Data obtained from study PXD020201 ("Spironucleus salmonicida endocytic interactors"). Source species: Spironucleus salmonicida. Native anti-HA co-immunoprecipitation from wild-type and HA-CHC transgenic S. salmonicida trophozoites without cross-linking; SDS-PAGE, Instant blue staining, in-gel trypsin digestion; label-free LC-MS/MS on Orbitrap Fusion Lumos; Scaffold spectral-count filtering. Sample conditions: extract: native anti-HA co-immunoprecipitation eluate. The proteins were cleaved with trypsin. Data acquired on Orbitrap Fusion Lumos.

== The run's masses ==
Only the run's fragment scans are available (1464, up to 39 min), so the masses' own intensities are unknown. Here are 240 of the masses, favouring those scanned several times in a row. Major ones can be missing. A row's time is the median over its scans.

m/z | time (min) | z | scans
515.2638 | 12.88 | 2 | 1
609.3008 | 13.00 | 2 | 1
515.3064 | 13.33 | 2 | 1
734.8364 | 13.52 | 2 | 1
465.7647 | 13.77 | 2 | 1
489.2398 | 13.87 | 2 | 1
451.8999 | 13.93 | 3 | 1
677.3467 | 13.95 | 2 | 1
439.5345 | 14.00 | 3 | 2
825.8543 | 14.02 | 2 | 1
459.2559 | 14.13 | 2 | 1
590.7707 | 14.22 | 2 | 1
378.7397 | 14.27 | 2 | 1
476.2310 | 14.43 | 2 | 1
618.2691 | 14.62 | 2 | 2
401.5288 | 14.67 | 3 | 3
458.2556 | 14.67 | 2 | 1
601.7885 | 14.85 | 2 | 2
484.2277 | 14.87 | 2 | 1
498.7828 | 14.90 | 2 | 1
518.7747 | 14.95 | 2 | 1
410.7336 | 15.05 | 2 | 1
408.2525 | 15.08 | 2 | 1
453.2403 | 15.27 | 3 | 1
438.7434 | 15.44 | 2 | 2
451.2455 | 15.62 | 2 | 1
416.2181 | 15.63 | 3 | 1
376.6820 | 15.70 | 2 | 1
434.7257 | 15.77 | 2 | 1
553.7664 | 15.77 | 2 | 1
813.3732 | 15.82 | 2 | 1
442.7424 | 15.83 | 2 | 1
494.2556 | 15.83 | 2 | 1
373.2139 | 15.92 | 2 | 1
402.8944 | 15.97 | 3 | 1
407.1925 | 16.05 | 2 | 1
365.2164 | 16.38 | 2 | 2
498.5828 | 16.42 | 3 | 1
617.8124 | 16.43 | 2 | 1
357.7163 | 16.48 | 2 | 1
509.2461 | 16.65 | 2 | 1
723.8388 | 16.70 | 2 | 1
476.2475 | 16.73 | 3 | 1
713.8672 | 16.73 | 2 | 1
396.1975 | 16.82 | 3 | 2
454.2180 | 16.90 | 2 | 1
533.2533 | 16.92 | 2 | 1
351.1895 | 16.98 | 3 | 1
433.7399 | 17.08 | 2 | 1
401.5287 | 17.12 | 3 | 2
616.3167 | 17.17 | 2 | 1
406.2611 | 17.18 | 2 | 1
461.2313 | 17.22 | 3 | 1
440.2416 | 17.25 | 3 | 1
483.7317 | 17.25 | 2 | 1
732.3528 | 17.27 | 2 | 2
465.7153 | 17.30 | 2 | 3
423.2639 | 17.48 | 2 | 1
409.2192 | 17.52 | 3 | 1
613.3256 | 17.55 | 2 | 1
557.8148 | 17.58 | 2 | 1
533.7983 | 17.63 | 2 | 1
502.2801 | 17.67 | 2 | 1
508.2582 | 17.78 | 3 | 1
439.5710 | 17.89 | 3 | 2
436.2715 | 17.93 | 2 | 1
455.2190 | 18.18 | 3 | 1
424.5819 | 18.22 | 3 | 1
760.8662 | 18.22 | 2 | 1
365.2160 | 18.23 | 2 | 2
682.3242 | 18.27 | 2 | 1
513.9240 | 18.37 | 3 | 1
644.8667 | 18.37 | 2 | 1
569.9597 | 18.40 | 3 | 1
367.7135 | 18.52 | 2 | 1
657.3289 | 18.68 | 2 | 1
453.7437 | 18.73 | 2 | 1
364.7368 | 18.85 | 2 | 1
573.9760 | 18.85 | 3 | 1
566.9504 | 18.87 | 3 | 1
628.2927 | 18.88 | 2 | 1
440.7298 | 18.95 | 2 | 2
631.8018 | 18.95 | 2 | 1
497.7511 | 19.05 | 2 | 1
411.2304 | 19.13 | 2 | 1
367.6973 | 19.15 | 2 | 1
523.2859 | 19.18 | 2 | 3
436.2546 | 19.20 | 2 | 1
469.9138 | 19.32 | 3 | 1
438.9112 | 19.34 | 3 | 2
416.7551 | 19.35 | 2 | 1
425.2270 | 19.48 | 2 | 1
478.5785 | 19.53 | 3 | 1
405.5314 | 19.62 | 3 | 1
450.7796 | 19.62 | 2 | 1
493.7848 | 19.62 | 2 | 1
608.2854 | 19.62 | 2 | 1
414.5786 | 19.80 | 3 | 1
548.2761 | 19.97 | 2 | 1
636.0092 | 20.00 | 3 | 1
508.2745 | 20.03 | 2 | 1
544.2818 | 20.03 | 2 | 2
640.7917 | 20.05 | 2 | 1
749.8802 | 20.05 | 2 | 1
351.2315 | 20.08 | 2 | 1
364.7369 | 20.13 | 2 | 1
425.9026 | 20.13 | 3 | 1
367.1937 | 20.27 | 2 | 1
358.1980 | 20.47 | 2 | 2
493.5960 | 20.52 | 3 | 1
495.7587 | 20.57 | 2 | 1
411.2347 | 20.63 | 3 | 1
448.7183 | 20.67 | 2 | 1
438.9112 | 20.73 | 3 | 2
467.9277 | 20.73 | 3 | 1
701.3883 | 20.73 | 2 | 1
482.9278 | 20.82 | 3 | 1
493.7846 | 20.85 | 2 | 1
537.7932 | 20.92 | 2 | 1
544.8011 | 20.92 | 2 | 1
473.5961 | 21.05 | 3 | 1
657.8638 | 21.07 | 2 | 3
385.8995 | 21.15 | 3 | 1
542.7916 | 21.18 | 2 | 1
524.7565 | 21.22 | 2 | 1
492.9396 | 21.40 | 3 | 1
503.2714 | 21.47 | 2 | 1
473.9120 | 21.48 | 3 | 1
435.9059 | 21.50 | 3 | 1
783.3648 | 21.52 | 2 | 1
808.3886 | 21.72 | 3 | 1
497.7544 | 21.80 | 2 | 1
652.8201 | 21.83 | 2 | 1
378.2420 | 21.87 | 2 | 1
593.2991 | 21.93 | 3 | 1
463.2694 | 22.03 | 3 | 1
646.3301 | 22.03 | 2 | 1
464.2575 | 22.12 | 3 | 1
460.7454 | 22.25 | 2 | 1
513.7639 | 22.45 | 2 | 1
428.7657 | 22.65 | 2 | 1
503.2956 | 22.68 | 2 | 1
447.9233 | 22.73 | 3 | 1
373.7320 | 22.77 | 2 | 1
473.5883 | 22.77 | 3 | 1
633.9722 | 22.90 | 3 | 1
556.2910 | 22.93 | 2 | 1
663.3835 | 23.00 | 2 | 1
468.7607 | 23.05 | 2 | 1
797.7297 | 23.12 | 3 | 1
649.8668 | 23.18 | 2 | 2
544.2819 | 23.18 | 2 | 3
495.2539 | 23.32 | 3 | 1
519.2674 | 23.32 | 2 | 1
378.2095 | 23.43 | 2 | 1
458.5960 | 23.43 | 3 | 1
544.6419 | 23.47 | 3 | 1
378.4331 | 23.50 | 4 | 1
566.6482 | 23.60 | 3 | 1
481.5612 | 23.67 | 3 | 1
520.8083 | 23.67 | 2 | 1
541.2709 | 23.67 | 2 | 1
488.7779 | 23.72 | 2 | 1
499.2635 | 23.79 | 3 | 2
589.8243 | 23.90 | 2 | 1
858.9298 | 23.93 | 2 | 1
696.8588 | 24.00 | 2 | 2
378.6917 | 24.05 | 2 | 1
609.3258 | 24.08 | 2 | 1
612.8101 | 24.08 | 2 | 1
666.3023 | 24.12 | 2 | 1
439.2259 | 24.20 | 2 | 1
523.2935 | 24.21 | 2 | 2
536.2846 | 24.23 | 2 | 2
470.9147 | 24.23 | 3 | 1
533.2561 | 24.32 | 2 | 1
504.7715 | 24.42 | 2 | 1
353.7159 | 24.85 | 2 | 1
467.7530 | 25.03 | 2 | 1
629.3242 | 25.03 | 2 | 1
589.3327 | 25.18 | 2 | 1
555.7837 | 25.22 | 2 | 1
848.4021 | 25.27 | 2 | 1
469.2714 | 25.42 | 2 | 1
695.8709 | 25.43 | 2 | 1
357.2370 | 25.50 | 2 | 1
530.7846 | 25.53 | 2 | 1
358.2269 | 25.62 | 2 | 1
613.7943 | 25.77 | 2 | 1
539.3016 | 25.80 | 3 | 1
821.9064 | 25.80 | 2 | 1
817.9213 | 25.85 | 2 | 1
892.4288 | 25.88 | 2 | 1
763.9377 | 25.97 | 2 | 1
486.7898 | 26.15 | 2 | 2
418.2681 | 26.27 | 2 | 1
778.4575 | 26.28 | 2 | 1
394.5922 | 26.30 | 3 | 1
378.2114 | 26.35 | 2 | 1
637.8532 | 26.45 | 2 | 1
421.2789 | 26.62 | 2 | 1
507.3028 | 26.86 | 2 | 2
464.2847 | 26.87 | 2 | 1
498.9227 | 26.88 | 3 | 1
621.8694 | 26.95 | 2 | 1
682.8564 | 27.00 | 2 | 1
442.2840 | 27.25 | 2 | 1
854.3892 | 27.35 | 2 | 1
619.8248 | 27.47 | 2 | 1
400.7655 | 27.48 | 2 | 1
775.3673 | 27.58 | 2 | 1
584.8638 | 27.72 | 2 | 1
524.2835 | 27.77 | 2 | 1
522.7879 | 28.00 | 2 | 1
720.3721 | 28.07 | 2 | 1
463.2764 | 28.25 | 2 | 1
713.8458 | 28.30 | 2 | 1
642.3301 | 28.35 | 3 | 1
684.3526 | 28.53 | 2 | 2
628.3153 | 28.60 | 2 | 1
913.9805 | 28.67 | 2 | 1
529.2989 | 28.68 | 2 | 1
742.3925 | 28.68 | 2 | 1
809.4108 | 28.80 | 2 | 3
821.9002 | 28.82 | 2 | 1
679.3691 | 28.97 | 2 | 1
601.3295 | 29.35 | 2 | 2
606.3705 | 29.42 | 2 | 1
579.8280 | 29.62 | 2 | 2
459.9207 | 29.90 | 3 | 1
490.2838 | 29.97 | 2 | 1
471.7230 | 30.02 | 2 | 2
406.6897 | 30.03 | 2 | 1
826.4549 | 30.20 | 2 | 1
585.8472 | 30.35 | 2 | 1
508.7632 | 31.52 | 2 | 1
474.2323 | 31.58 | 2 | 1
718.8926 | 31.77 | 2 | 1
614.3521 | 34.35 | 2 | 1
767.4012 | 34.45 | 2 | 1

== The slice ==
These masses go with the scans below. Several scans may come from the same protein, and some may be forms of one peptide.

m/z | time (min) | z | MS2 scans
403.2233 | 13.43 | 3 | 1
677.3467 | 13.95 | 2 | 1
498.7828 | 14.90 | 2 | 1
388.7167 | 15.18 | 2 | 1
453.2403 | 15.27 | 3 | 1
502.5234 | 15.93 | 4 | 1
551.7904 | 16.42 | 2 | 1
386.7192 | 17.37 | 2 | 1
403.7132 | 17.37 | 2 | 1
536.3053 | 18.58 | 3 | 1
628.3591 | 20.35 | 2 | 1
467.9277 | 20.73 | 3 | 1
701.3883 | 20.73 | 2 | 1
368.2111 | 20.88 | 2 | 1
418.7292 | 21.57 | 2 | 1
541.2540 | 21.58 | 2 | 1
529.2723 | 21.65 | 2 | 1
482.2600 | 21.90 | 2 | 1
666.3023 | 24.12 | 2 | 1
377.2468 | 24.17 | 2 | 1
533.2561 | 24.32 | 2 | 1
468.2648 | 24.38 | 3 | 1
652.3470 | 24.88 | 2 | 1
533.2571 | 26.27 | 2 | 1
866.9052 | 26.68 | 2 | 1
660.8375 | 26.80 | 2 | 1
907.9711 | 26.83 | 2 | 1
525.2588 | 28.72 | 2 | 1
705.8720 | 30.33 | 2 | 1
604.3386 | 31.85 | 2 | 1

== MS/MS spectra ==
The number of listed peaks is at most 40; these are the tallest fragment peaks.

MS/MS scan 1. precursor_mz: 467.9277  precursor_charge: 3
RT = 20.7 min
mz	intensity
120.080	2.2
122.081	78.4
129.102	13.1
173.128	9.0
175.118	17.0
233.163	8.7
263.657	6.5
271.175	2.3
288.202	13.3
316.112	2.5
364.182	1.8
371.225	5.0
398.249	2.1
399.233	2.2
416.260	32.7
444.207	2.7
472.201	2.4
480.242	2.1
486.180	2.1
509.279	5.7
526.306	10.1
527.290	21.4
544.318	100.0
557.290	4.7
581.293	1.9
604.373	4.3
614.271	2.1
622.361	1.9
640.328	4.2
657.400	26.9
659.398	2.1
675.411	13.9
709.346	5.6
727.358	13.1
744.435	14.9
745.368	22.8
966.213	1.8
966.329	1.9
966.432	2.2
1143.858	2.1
Sequence: IKDAETSIQQLR
Confidence: 0.98
Also possible: n/a
Fragment assignments: 175.118 = y1 | 271.175 = y2-NH3 | 288.202 = y2 | 316.112 = int(DAE) | 364.182 = b7-H2O 2+ | 398.249 = y3-H2O | 399.233 = y3-NH3 | 416.260 = y3 | 444.207 = int(KDAE) | 526.306 = y4-H2O | 527.290 = y4-NH3 | 544.318 = y4 | 557.290 = b5 | 640.328 = b6-H2O | 657.400 = y5 | 727.358 = b7-H2O | 744.435 = y6 | 745.368 = b7

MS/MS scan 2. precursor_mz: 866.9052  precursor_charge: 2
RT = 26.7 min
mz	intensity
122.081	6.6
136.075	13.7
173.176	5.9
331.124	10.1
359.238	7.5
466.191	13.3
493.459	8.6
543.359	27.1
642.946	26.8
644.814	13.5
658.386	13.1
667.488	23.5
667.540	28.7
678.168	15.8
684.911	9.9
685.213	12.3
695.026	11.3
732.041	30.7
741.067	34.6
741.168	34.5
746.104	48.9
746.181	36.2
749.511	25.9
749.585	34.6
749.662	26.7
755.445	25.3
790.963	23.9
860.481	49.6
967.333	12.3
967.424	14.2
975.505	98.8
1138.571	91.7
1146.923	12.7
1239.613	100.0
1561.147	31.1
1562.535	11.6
Sequence: TDGGYTYDTTDLAAIR
Confidence: 0.99
Also possible: n/a
Fragment assignments: 136.075 = imm(Y) | 331.124 = b4 | 359.238 = y3 | 543.359 = y5 | 658.386 = y6 | 860.481 = y8 | 975.505 = y9 | 1138.571 = y10 | 1239.613 = y11

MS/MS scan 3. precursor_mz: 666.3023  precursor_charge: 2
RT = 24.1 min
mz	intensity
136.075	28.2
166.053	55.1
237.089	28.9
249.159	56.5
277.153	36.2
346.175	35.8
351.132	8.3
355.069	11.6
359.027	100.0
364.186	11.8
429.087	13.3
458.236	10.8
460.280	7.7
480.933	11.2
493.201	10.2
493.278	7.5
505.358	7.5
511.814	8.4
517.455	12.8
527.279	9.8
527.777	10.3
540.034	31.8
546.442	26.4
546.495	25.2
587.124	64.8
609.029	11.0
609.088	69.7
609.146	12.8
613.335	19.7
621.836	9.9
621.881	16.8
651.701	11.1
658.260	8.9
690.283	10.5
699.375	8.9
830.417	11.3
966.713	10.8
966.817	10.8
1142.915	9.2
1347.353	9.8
Sequence: YLSLGTM[+15.9949]AQNAM[+15.9949]
Confidence: 0.80
Also possible: none of these (prob. 0.20)
Fragment assignments: 136.075 = imm(Y) | 166.053 = y1 | 237.089 = y2 | 249.159 = a2 | 277.153 = b2 | 346.175 = b3-H2O | 351.132 = y3 | 364.186 = b3

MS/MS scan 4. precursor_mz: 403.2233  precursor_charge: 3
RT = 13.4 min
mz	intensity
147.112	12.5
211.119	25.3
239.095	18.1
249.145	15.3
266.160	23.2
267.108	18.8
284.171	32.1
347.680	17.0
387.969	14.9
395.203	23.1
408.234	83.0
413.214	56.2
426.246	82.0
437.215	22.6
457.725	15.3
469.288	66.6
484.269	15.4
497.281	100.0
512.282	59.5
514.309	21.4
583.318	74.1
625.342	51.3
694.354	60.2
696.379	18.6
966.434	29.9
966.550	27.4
Sequence: ARPTAQAVEHK
Confidence: 0.99
Also possible: n/a
Fragment assignments: 147.112 = y1 | 211.119 = b2-NH3 | 249.145 = b5 2+ | 266.160 = y2-H2O | 267.108 = int(EH) | 284.171 = y2 | 347.680 = y6-NH3 2+ | 395.203 = y3-H2O | 408.234 = b4-H2O | 413.214 = y3 | 426.246 = b4 | 437.215 = int(AVEH) | 469.288 = a5 | 497.281 = b5 | 512.282 = y4 | 583.318 = y5 | 625.342 = b6 | 694.354 = y6-NH3 | 696.379 = b7

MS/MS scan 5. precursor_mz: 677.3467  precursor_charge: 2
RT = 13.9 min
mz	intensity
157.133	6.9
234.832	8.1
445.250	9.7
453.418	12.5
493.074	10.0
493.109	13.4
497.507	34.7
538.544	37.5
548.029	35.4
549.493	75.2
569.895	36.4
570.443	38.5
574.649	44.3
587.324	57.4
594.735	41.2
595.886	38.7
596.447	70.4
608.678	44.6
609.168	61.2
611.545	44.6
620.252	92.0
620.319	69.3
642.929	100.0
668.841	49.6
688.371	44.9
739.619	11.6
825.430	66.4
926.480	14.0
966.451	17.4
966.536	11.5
Sequence: IADQTHTAAGAAAR
Confidence: 0.90
Also possible: n/a
Fragment assignments: 157.133 = a2 | 445.250 = y5 | 587.324 = y7 | 688.371 = y8 | 825.430 = y9 | 926.480 = y10 | 966.451 = b10

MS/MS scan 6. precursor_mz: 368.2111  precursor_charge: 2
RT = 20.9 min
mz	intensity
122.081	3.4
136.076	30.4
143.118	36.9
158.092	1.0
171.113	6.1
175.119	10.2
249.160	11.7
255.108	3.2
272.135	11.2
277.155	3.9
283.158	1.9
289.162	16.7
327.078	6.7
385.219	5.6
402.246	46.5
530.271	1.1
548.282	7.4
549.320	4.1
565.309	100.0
Sequence: no peptide assigned

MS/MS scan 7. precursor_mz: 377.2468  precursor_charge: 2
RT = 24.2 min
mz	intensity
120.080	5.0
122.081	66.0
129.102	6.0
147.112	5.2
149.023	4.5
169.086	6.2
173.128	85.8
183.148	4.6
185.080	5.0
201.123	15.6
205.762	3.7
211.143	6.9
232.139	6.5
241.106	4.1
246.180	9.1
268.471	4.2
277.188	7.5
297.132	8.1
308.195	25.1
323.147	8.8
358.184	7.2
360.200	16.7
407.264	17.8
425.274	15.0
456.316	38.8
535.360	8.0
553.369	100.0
Sequence: no reliable match

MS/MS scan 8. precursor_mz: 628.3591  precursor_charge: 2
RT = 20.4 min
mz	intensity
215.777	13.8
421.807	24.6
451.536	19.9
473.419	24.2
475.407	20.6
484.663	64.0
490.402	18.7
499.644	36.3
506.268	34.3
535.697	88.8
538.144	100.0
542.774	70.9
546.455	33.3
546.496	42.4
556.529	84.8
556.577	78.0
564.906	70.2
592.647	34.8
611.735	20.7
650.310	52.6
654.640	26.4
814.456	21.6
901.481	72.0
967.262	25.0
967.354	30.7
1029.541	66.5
Sequence: LLQSAQQQLAR
Confidence: 0.90
Also possible: n/a
Fragment assignments: 506.268 = y9-H2O 2+ | 814.456 = y7 | 901.481 = y8 | 1029.541 = y9

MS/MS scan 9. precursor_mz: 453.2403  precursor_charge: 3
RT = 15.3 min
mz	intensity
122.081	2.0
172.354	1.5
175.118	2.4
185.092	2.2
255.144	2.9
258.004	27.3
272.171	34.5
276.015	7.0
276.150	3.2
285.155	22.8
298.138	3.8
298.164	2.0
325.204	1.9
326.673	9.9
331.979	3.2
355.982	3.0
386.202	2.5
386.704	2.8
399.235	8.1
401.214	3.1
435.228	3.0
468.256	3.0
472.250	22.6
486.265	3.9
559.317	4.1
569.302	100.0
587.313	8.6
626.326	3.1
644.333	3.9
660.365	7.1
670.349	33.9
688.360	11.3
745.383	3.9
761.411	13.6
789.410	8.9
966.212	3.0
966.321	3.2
Sequence: RIESTTTPAEPR
Confidence: 0.99
Also possible: n/a
Fragment assignments: 175.118 = y1 | 255.144 = y2-NH3 | 272.171 = y2 | 276.150 = y5-H2O 2+ | 285.155 = y5 2+ | 298.138 = int(PAE) | 326.673 = y6-H2O 2+ | 386.202 = y7 2+ | 399.235 = b3 | 401.214 = y3 | 468.256 = b4-H2O | 472.250 = y4 | 486.265 = b4 | 559.317 = a5 | 569.302 = y5 | 587.313 = b5 | 660.365 = a6 | 670.349 = y6 | 688.360 = b6 | 761.411 = a7 | 789.410 = b7

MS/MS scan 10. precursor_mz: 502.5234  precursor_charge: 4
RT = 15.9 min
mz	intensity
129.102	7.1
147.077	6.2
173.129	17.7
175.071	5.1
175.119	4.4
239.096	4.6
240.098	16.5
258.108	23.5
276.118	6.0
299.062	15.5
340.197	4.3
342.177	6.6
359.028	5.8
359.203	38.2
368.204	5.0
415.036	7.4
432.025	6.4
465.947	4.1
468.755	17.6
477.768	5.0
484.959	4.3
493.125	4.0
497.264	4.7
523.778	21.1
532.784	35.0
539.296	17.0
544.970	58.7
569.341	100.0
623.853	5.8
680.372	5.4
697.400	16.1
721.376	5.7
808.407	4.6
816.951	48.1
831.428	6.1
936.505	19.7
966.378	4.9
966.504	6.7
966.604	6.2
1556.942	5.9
Sequence: SSTVPNRPQQSKQPIPSR
Confidence: 0.90
Also possible: n/a
Fragment assignments: 147.077 = a2 | 175.071 = b2 | 175.119 = y1 | 258.108 = b3-H2O | 276.118 = b3 | 340.197 = y6-H2O 2+ | 342.177 = y3-NH3 | 359.203 = y3 | 368.204 = int(PNR) | 544.970 = y14 3+ | 569.341 = y5 | 680.372 = y6-NH3 | 697.400 = y6 | 721.376 = int(PNRPQQ) | 816.951 = y14 2+

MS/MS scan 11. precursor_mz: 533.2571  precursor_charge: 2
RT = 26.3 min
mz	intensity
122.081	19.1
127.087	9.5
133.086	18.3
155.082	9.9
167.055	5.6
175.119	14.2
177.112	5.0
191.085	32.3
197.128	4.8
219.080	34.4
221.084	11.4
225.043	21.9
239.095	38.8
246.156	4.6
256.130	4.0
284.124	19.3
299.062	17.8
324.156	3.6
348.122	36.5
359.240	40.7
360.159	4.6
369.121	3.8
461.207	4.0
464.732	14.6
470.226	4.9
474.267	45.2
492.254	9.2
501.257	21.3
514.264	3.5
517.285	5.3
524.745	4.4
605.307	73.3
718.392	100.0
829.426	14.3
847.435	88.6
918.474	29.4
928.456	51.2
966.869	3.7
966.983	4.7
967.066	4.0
Sequence: M[+15.9949]AELMDLAR
Confidence: 0.99
Also possible: n/a
Fragment assignments: 155.082 = b2-CH4SO | 175.119 = y1 | 191.085 = a2 | 219.080 = b2 | 246.156 = y2 | 284.124 = b3-CH4SO | 348.122 = b3 | 359.240 = y3 | 360.159 = int(LMD) | 461.207 = b4 | 474.267 = y4 | 501.257 = precursor-CH4SO 2+ | 524.745 = precursor-NH3 2+ | 605.307 = y5 | 718.392 = y6 | 829.426 = y7-H2O | 847.435 = y7 | 918.474 = y8

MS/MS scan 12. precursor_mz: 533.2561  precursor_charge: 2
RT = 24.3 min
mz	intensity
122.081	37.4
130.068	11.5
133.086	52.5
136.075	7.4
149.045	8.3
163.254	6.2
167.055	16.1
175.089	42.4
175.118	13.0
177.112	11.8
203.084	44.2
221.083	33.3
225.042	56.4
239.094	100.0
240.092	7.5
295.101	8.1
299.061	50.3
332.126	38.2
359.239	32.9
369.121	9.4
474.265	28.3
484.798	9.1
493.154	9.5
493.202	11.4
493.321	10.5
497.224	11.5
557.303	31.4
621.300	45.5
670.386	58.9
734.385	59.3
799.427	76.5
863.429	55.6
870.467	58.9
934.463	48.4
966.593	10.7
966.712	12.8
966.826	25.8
The same precursor as scan 11, but 2 min earlier. A modification may sit on another residue here, which would move the fragments between the two sites. The peaks in common include that scan's y1, y3 and y4.
Sequence: MAELM[+15.9949]DLAR
Confidence: 0.99
Also possible: n/a
Fragment assignments: 175.089 = a2 | 175.118 = y1 | 203.084 = b2 | 332.126 = b3 | 359.239 = y3 | 474.265 = y4 | 557.303 = y5-CH4SO | 621.300 = y5 | 670.386 = y6-CH4SO | 734.385 = y6 | 799.427 = y7-CH4SO | 863.429 = y7 | 870.467 = y8-CH4SO | 934.463 = y8

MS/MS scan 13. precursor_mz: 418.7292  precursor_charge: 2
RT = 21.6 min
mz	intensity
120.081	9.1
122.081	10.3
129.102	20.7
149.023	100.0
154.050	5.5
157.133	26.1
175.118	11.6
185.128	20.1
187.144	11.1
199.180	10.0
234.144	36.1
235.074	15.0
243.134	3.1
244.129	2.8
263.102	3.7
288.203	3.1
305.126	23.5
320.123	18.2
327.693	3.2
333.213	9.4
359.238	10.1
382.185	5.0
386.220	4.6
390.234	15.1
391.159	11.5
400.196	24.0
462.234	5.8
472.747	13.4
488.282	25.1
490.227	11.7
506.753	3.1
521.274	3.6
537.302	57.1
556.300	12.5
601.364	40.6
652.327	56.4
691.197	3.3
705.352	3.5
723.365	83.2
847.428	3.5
Sequence: IADFGVSK
Confidence: 0.95
Also possible: n/a
Fragment assignments: 120.081 = imm(F) | 129.102 = y1-H2O | 157.133 = a2 | 185.128 = b2 | 234.144 = y2 | 244.129 = int(GVS) | 263.102 = int(DF) | 320.123 = int(DFG) | 333.213 = y3 | 390.234 = y4 | 391.159 = int(ADFG) | 537.302 = y5 | 652.327 = y6 | 705.352 = y7-H2O | 723.365 = y7

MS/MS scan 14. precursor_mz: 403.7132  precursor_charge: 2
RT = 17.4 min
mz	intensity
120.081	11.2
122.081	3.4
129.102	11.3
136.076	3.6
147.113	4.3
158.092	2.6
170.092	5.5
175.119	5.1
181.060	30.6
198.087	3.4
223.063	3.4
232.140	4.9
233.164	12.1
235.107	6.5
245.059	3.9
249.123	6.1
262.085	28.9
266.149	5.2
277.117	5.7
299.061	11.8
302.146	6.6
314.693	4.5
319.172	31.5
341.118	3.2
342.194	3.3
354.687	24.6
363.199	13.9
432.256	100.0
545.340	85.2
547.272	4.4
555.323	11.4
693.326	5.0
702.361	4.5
Sequence: NM[+15.9949]ILSGR
Confidence: 0.99
Also possible: n/a
Fragment assignments: 158.092 = y1-NH3 | 175.119 = y1 | 198.087 = b2-CH4SO | 232.140 = y2 | 245.059 = b2-NH3 | 262.085 = b2 | 302.146 = y3-NH3 | 319.172 = y3 | 432.256 = y4 | 545.340 = y5

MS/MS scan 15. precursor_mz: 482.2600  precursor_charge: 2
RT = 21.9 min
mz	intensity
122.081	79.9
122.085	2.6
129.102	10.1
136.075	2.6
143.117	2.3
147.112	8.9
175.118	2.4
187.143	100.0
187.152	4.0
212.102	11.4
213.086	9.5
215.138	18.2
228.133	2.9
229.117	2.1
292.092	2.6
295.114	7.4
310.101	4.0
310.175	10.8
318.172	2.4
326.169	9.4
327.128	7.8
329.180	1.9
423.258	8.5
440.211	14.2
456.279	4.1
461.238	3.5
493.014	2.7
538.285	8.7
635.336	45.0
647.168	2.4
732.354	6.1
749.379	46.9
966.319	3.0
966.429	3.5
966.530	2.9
Sequence: TLNPDIYK
Confidence: 0.98
Also possible: n/a
Fragment assignments: 129.102 = y1-H2O | 136.075 = imm(Y) | 147.112 = y1 | 187.143 = a2 | 212.102 = int(NP) | 213.086 = int(PD) | 215.138 = b2 | 228.133 = int(LN) | 229.117 = int(DI) | 310.175 = y2 | 318.172 = y5 2+ | 326.169 = int(PDI) | 327.128 = int(NPD) | 329.180 = b3 | 423.258 = y3 | 440.211 = int(LNPD) | 538.285 = y4 | 635.336 = y5 | 732.354 = y6-NH3 | 749.379 = y6

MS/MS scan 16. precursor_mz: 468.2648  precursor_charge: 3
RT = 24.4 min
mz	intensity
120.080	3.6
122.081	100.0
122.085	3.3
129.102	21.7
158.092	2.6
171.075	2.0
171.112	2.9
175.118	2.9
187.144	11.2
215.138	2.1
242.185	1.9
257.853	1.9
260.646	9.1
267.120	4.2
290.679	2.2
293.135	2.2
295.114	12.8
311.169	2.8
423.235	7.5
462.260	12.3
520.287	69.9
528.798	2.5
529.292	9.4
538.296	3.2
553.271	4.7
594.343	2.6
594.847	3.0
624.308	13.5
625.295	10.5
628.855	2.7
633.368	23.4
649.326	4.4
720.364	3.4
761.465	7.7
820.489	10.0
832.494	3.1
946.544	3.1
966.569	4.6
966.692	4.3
Sequence: QSLQNAKLPTFR
Confidence: 0.99
Also possible: n/a
Fragment assignments: 120.080 = imm(F) | 158.092 = y1-NH3 | 175.118 = y1 | 242.185 = int(KL) | 260.646 = y4 2+ | 311.169 = b3-H2O | 423.235 = y3 | 462.260 = precursor-H2O 3+ | 520.287 = y4 | 528.798 = y9-H2O 2+ | 529.292 = y9-NH3 2+ | 553.271 = b5-H2O | 594.343 = y10 2+ | 594.847 = y10 2+ 13C | 624.308 = b6-H2O | 625.295 = b6-NH3 | 628.855 = y11-H2O 2+ | 633.368 = y5 | 761.465 = y6 | 832.494 = y7 | 946.544 = y8

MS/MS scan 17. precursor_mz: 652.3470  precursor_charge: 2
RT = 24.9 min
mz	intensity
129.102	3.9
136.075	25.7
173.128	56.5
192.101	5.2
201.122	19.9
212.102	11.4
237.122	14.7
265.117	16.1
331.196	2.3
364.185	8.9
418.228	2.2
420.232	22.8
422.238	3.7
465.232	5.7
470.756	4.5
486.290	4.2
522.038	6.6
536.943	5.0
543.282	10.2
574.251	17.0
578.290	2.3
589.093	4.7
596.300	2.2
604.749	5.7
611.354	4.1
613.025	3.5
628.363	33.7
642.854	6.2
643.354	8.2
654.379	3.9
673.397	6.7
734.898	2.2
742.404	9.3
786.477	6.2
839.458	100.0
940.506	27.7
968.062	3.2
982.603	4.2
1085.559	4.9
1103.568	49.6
Sequence: SIYTPNPLSSPK
Confidence: 0.99
Also possible: n/a
Fragment assignments: 129.102 = y1-H2O | 136.075 = imm(Y) | 173.128 = a2 | 201.122 = b2 | 212.102 = int(PN) | 237.122 = int(YT-CO) | 265.117 = int(YT) | 331.196 = y3 | 364.185 = b3 | 418.228 = y4 | 420.232 = y8 2+ | 422.238 = int(PNPL) | 465.232 = b4 | 470.756 = y9 2+ | 543.282 = y10-H2O 2+ | 596.300 = int(PNPLSS) | 628.363 = y6 | 742.404 = y7 | 839.458 = y8 | 940.506 = y9 | 1085.559 = y10-H2O | 1103.568 = y10

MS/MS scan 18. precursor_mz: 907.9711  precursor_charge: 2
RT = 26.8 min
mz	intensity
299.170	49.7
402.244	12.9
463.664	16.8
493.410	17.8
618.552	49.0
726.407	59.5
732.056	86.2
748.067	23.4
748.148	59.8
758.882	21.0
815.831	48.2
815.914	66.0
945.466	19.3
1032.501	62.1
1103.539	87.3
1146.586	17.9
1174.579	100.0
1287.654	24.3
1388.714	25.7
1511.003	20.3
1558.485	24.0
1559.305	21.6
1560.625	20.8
Sequence: NALQTLAASDASAAQLNR
Confidence: 0.90
Also possible: n/a
Fragment assignments: 299.170 = b3 | 402.244 = y3 | 758.882 = y15 2+ | 945.466 = y9 | 1032.501 = y10 | 1103.539 = y11 | 1174.579 = y12 | 1287.654 = y13 | 1388.714 = y14

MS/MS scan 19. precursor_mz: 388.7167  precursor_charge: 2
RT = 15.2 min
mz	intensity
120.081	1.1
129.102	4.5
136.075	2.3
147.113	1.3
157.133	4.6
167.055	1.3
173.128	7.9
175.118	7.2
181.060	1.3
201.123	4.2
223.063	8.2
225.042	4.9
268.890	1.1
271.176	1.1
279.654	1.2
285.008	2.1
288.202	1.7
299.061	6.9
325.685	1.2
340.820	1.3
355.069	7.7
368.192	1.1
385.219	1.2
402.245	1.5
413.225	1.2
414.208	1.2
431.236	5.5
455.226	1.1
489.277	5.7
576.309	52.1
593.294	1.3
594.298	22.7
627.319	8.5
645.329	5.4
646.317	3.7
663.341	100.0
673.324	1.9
Sequence: ISSSNLR
Confidence: 0.98
Also possible: n/a
Fragment assignments: 173.128 = a2 | 175.118 = y1 | 201.123 = b2 | 271.176 = y2-NH3 | 279.654 = y5-H2O 2+ | 288.202 = y2 | 385.219 = y3-NH3 | 402.245 = y3 | 489.277 = y4 | 576.309 = y5 | 645.329 = y6-H2O | 646.317 = y6-NH3 | 663.341 = y6

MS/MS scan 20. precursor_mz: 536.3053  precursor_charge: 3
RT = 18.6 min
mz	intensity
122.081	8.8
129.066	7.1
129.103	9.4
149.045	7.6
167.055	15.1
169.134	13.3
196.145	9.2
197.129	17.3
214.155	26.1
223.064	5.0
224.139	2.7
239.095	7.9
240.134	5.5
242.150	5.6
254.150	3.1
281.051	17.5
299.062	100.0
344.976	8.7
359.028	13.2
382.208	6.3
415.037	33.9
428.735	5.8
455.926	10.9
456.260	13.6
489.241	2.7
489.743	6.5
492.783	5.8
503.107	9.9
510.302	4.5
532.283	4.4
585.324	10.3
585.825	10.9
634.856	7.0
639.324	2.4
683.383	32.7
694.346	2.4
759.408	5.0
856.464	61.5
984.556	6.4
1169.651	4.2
Sequence: QIPVGQKPGGLQQTR
Confidence: 0.99
Also possible: n/a
Fragment assignments: 214.155 = a2 | 224.139 = b2-H2O | 242.150 = b2 | 254.150 = int(PVG) | 382.208 = int(PVGQ) | 428.735 = y8 2+ | 455.926 = y13 3+ | 456.260 = y13 3+ 13C | 492.783 = y9 2+ | 510.302 = int(PVGQK) | 532.283 = y4 | 585.324 = y11 2+ | 585.825 = y11 2+ 13C | 634.856 = y12 2+ | 683.383 = y13 2+ | 759.408 = y7 | 856.464 = y8 | 984.556 = y9

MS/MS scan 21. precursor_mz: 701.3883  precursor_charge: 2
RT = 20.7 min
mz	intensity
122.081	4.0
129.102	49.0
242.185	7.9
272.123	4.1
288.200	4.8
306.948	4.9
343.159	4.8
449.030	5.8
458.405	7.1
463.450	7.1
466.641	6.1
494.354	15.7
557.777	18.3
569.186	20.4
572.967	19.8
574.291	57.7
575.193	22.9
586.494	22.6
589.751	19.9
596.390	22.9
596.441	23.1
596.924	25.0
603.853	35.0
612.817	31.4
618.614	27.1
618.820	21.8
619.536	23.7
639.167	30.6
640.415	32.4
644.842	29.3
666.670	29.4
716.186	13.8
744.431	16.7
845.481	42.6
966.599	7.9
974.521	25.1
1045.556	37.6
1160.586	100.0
Sequence: IKDAETSIQQLR
Confidence: 0.99
Also possible: n/a
Fragment assignments: 242.185 = b2 | 288.200 = y2 | 644.842 = y11 2+ | 744.431 = y6 | 845.481 = y7 | 974.521 = y8 | 1045.556 = y9 | 1160.586 = y10

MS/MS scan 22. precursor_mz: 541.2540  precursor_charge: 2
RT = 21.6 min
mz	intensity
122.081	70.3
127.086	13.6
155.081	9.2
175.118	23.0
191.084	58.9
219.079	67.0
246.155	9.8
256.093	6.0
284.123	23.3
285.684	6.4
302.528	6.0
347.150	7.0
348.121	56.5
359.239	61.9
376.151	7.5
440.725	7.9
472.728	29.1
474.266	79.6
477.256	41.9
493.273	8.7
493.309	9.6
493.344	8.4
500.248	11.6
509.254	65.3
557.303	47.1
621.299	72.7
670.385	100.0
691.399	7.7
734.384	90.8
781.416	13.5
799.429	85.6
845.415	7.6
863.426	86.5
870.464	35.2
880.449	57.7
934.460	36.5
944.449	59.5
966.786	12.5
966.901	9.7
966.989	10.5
Compared with scan 11, this peptide measures about 15.99 Da heavier. The peaks in common include that scan's b2, b3, y1, y2, y3 and y4. Moved by the same mass: scan 11's y5 to 621.299, y6 to 734.384, y7 to 863.426, y8 to 934.460.
Sequence: M[+15.9949]AELM[+15.9949]DLAR
Confidence: 0.99
Also possible: n/a
Fragment assignments: 155.081 = b2-CH4SO | 175.118 = y1 | 191.084 = a2 | 219.079 = b2 | 246.155 = y2 | 284.123 = b3-CH4SO | 348.121 = b3 | 359.239 = y3 | 376.151 = int(LM[+15.9949]D) | 474.266 = y4 | 509.254 = precursor-CH4SO 2+ | 557.303 = y5-CH4SO | 621.299 = y5 | 670.385 = y6-CH4SO | 734.384 = y6 | 799.429 = y7-CH4SO | 845.415 = y7-H2O | 863.426 = y7 | 870.464 = y8-CH4SO | 934.460 = y8

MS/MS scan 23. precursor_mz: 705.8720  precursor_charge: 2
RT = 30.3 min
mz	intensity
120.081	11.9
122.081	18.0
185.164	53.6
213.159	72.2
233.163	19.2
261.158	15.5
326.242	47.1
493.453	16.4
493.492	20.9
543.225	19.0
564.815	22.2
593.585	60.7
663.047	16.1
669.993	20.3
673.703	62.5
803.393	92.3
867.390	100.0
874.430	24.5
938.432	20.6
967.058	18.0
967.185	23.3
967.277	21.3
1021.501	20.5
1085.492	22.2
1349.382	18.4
Sequence: IVLFAPESM[+15.9949]LM[+15.9949]K
Confidence: 0.90
Also possible: n/a
Fragment assignments: 120.081 = imm(F) | 185.164 = a2 | 213.159 = b2 | 326.242 = b3 | 803.393 = y7-CH4SO | 867.390 = y7 | 874.430 = y8-CH4SO | 938.432 = y8 | 1021.501 = y9-CH4SO | 1085.492 = y9

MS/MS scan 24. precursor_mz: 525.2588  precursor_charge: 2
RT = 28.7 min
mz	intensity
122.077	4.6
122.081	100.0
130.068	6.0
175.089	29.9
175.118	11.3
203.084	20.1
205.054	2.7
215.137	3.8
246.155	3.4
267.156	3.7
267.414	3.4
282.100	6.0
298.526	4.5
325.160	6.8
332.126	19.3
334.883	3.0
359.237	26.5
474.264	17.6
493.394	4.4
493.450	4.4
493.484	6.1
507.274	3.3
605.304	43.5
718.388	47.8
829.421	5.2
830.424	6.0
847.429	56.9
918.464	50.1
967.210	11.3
Relative to scan 12, this peptide measures about 15.99 Da lighter. The peaks in common include scan 12's b2, b3, y1, y3 and y4. Shifted by that mass: that scan's y5 to 605.304, y6 to 718.388, y7 to 847.429, y8 to 918.464.
Sequence: MAELMDLAR
Confidence: 0.99
Also possible: n/a
Fragment assignments: 175.089 = a2 | 175.118 = y1 | 203.084 = b2 | 246.155 = y2 | 332.126 = b3 | 359.237 = y3 | 474.264 = y4 | 605.304 = y5 | 718.388 = y6 | 829.421 = y7-H2O | 847.429 = y7 | 918.464 = y8

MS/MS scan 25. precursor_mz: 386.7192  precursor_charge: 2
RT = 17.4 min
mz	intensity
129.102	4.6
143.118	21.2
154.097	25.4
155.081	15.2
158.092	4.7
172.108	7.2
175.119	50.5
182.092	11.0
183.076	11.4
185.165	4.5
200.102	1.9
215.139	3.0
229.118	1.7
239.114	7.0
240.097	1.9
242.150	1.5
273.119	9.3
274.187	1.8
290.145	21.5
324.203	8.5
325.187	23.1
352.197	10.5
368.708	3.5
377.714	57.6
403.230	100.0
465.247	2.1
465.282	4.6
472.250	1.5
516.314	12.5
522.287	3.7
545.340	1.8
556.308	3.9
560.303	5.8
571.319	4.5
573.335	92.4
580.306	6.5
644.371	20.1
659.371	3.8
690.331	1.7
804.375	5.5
Sequence: QAGIIDR
Confidence: 0.99
Also possible: n/a
Fragment assignments: 158.092 = y1-NH3 | 172.108 = a2 | 175.119 = y1 | 182.092 = b2-H2O | 183.076 = b2-NH3 | 200.102 = b2 | 229.118 = int(ID) | 239.114 = b3-H2O | 240.097 = b3-NH3 | 242.150 = int(AGI) | 273.119 = y2-NH3 | 290.145 = y2 | 352.197 = b4-H2O | 377.714 = precursor-H2O 2+ | 403.230 = y3 | 465.282 = b5-H2O | 516.314 = y4 | 556.308 = y5-NH3 | 573.335 = y5 | 580.306 = b6-H2O | 644.371 = y6

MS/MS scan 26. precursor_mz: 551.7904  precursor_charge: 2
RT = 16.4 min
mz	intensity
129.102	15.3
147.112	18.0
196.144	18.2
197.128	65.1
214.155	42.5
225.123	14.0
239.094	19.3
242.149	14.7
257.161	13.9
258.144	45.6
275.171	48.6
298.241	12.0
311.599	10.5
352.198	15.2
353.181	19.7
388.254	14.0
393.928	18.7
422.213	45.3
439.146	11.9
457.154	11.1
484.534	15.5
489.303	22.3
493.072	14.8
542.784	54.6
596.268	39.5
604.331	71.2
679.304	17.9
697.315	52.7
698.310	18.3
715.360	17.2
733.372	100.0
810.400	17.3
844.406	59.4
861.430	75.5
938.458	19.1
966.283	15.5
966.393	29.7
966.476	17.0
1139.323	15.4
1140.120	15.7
Sequence: QLQEDTIQK
Confidence: 0.99
Also possible: n/a
Fragment assignments: 129.102 = y1-H2O | 147.112 = y1 | 214.155 = a2 | 225.123 = b2-NH3 | 242.149 = b2 | 257.161 = y2-H2O | 258.144 = y2-NH3 | 275.171 = y2 | 352.198 = b3-H2O | 353.181 = b3-NH3 | 388.254 = y3 | 422.213 = y7-H2O 2+ | 489.303 = y4 | 542.784 = precursor-H2O 2+ | 596.268 = b5-H2O | 604.331 = y5 | 697.315 = b6-H2O | 715.360 = y6-H2O | 733.372 = y6 | 810.400 = b7-H2O | 844.406 = y7-NH3 | 861.430 = y7 | 938.458 = b8-H2O

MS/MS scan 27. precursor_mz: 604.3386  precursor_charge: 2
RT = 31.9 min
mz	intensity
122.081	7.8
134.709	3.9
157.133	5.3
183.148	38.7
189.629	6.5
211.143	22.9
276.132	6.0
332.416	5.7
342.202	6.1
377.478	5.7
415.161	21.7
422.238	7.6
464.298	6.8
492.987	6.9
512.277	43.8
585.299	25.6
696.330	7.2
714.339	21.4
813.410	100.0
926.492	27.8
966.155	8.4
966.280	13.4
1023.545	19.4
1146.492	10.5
Sequence: LAPIVEYFQK
Confidence: 0.99
Also possible: n/a
Fragment assignments: 157.133 = a2 | 183.148 = int(PI-CO) | 211.143 = int(PI) | 276.132 = int(FQ) | 342.202 = int(IVE) | 422.238 = y3 | 512.277 = y8 2+ | 585.299 = y4 | 696.330 = y5-H2O | 714.339 = y5 | 813.410 = y6 | 926.492 = y7 | 1023.545 = y8

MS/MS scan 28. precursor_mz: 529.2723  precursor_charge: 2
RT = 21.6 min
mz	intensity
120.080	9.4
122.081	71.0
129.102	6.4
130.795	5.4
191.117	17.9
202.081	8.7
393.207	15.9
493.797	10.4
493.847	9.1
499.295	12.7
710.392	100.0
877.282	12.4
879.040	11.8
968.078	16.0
Sequence: AFEPNPNLR
Confidence: 0.50
Also possible: none of these (prob. 0.50)
Fragment assignments: 120.080 = imm(F) | 191.117 = a2 | 499.295 = y4 | 710.392 = y6

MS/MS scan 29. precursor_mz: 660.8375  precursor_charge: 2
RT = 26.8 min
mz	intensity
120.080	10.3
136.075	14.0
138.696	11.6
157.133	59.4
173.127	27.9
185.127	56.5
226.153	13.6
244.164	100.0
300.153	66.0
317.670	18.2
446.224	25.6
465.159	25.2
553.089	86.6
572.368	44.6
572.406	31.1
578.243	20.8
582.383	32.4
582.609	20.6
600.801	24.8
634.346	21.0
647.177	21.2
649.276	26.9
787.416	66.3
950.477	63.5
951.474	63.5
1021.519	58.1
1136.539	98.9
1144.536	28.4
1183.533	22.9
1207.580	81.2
Sequence: IADAYDIISDPK
Confidence: 0.99
Also possible: n/a
Fragment assignments: 136.075 = imm(Y) | 157.133 = a2 | 185.127 = b2 | 226.153 = y2-H2O | 244.164 = y2 | 300.153 = b3 | 446.224 = y4 | 465.159 = int(DAYD) | 649.276 = b6 | 787.416 = y7 | 950.477 = y8 | 951.474 = y8 13C | 1021.519 = y9 | 1136.539 = y10 | 1207.580 = y11

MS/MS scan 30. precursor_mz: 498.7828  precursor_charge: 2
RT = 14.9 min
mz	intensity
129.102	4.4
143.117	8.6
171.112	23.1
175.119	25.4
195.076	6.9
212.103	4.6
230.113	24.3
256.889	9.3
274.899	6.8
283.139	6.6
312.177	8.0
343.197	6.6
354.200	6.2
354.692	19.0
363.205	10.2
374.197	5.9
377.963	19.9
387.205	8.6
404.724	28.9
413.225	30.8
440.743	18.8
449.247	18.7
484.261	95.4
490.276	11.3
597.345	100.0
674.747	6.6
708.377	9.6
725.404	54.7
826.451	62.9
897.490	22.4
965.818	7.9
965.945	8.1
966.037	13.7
Sequence: VATQLATHR
Confidence: 0.99
Also possible: n/a
Fragment assignments: 143.117 = a2 | 171.112 = b2 | 175.119 = y1 | 212.103 = int(TQ-H2O) | 230.113 = int(TQ) | 312.177 = y2 | 343.197 = int(TQL) | 354.200 = y6-H2O 2+ | 354.692 = y6-NH3 2+ | 363.205 = y6 2+ | 404.724 = y7-H2O 2+ | 413.225 = y3 | 449.247 = y8 2+ | 484.261 = y4 | 597.345 = y5 | 708.377 = y6-NH3 | 725.404 = y6 | 826.451 = y7 | 897.490 = y8

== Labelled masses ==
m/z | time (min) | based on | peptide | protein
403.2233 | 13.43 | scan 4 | ARPTAQAVEHK | Flagellar outer dynein arm-docking complex protein (V6LAU6)
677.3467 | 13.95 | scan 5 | IADQTHTAAGAAAR | Flagellar outer dynein arm-docking complex protein (V6LAU6)
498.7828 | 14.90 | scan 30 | VATQLATHR | Uncharacterized protein (V6LUP8)
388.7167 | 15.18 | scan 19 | ISSSNLR | Kinase, CMGC DYRK (V6M5A6)
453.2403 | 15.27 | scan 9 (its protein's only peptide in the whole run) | RIESTTTPAEPR | Uncharacterized protein (V6LRE1) (rests on one peptide)
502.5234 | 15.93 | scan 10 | SSTVPNRPQQSKQPIPSR | non-specific serine/threonine protein kinase (V6LEN4)
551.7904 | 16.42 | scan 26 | QLQEDTIQK | Flagellar outer dynein arm-docking complex protein (V6LAU6)
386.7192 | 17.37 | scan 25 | QAGIIDR | Flagellar outer dynein arm-docking complex protein (V6LAU6)
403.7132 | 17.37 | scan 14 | NM[+15.9949]ILSGR | Kinase, CMGC DYRK (V6M5A6)
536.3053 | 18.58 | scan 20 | QIPVGQKPGGLQQTR | non-specific serine/threonine protein kinase (V6LEN4)
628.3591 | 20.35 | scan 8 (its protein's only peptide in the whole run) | LLQSAQQQLAR | V-type proton ATPase subunit C (V6LCQ3) (rests on one peptide)
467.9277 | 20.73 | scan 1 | IKDAETSIQQLR | Flagellar outer dynein arm-docking complex protein (V6LAU6)
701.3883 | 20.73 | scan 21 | IKDAETSIQQLR | Flagellar outer dynein arm-docking complex protein (V6LAU6)
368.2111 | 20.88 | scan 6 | not assigned | -
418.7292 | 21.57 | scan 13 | IADFGVSK | non-specific serine/threonine protein kinase (V6LEN4)
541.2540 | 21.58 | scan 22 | M[+15.9949]AELM[+15.9949]DLAR | Flagellar outer dynein arm-docking complex protein (V6LAU6)
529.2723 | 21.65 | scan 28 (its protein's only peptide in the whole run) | AFEPNPNLR (uncertain) | mitogen-activated protein kinase kinase (V6LW58), if the peptide is right (rests on one peptide)
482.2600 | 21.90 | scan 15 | TLNPDIYK | Chaperone protein DnaJ (V6LST3)
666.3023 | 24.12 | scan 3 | YLSLGTM[+15.9949]AQNAM[+15.9949] (uncertain) | Uncharacterized protein (V6LUP8), if the peptide is right
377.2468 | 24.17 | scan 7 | not assigned | -
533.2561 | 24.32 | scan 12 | MAELM[+15.9949]DLAR | Flagellar outer dynein arm-docking complex protein (V6LAU6)
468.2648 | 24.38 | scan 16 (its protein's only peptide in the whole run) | QSLQNAKLPTFR | Signal recognition particle receptor subunit alpha homolog (V6LR77) (rests on one peptide)
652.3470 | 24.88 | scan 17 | SIYTPNPLSSPK | Uncharacterized protein (V6LVD3)
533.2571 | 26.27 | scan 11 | M[+15.9949]AELMDLAR | Flagellar outer dynein arm-docking complex protein (V6LAU6)
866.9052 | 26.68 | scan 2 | TDGGYTYDTTDLAAIR | arginine--tRNA ligase (V6LC91)
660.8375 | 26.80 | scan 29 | IADAYDIISDPK | Chaperone protein DnaJ (V6LST3)
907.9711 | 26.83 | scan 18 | NALQTLAASDASAAQLNR | Uncharacterized protein (V6LUP8)
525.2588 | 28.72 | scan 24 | MAELMDLAR | Flagellar outer dynein arm-docking complex protein (V6LAU6)
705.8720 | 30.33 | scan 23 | IVLFAPESM[+15.9949]LM[+15.9949]K | Uncharacterized protein (V6LVD3)
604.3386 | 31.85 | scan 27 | LAPIVEYFQK | arginine--tRNA ligase (V6LC91)

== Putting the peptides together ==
- Scans 1, 4, 5, 11, 12, 21, 22, 24, 25 and 26: 6 peptides of Flagellar outer dynein arm-docking complex protein (SS50377_19062, V6LAU6). These scans cover residues 35-41, 53-66, 100-111, 120-130, 187-195 and 464-472 of its 506 residues.
- Scans 2 and 27: 2 peptides of arginine--tRNA ligase (SS50377_18688, V6LC91). These scans cover residues 280-289 and 316-331 of its 590 residues.
- Scans 10, 13 and 20: 3 peptides of non-specific serine/threonine protein kinase (SS50377_17399, V6LEN4). These scans cover residues 154-161 and 391-423 of its 432 residues.
- Scans 14 and 19: 2 peptides of Kinase, CMGC DYRK (SS50377_11150, V6M5A6). These scans cover residues 495-501 and 768-774 of its 851 residues.
- Scans 15 and 29: 2 peptides of Chaperone protein DnaJ (SS50377_12093, V6LST3). These scans cover residues 420-427 and 475-486 of its 569 residues.
- Scans 17 and 23: 2 peptides of Uncharacterized protein (SS50377_11166, V6LVD3). These scans cover residues 242-253 and 304-315 of its 376 residues.
- Scans 18 and 30: 2 peptides of Uncharacterized protein (SS50377_11897, V6LUP8). These scans cover residues 16-42 of its 452 residues. Scan 3 may belong here too.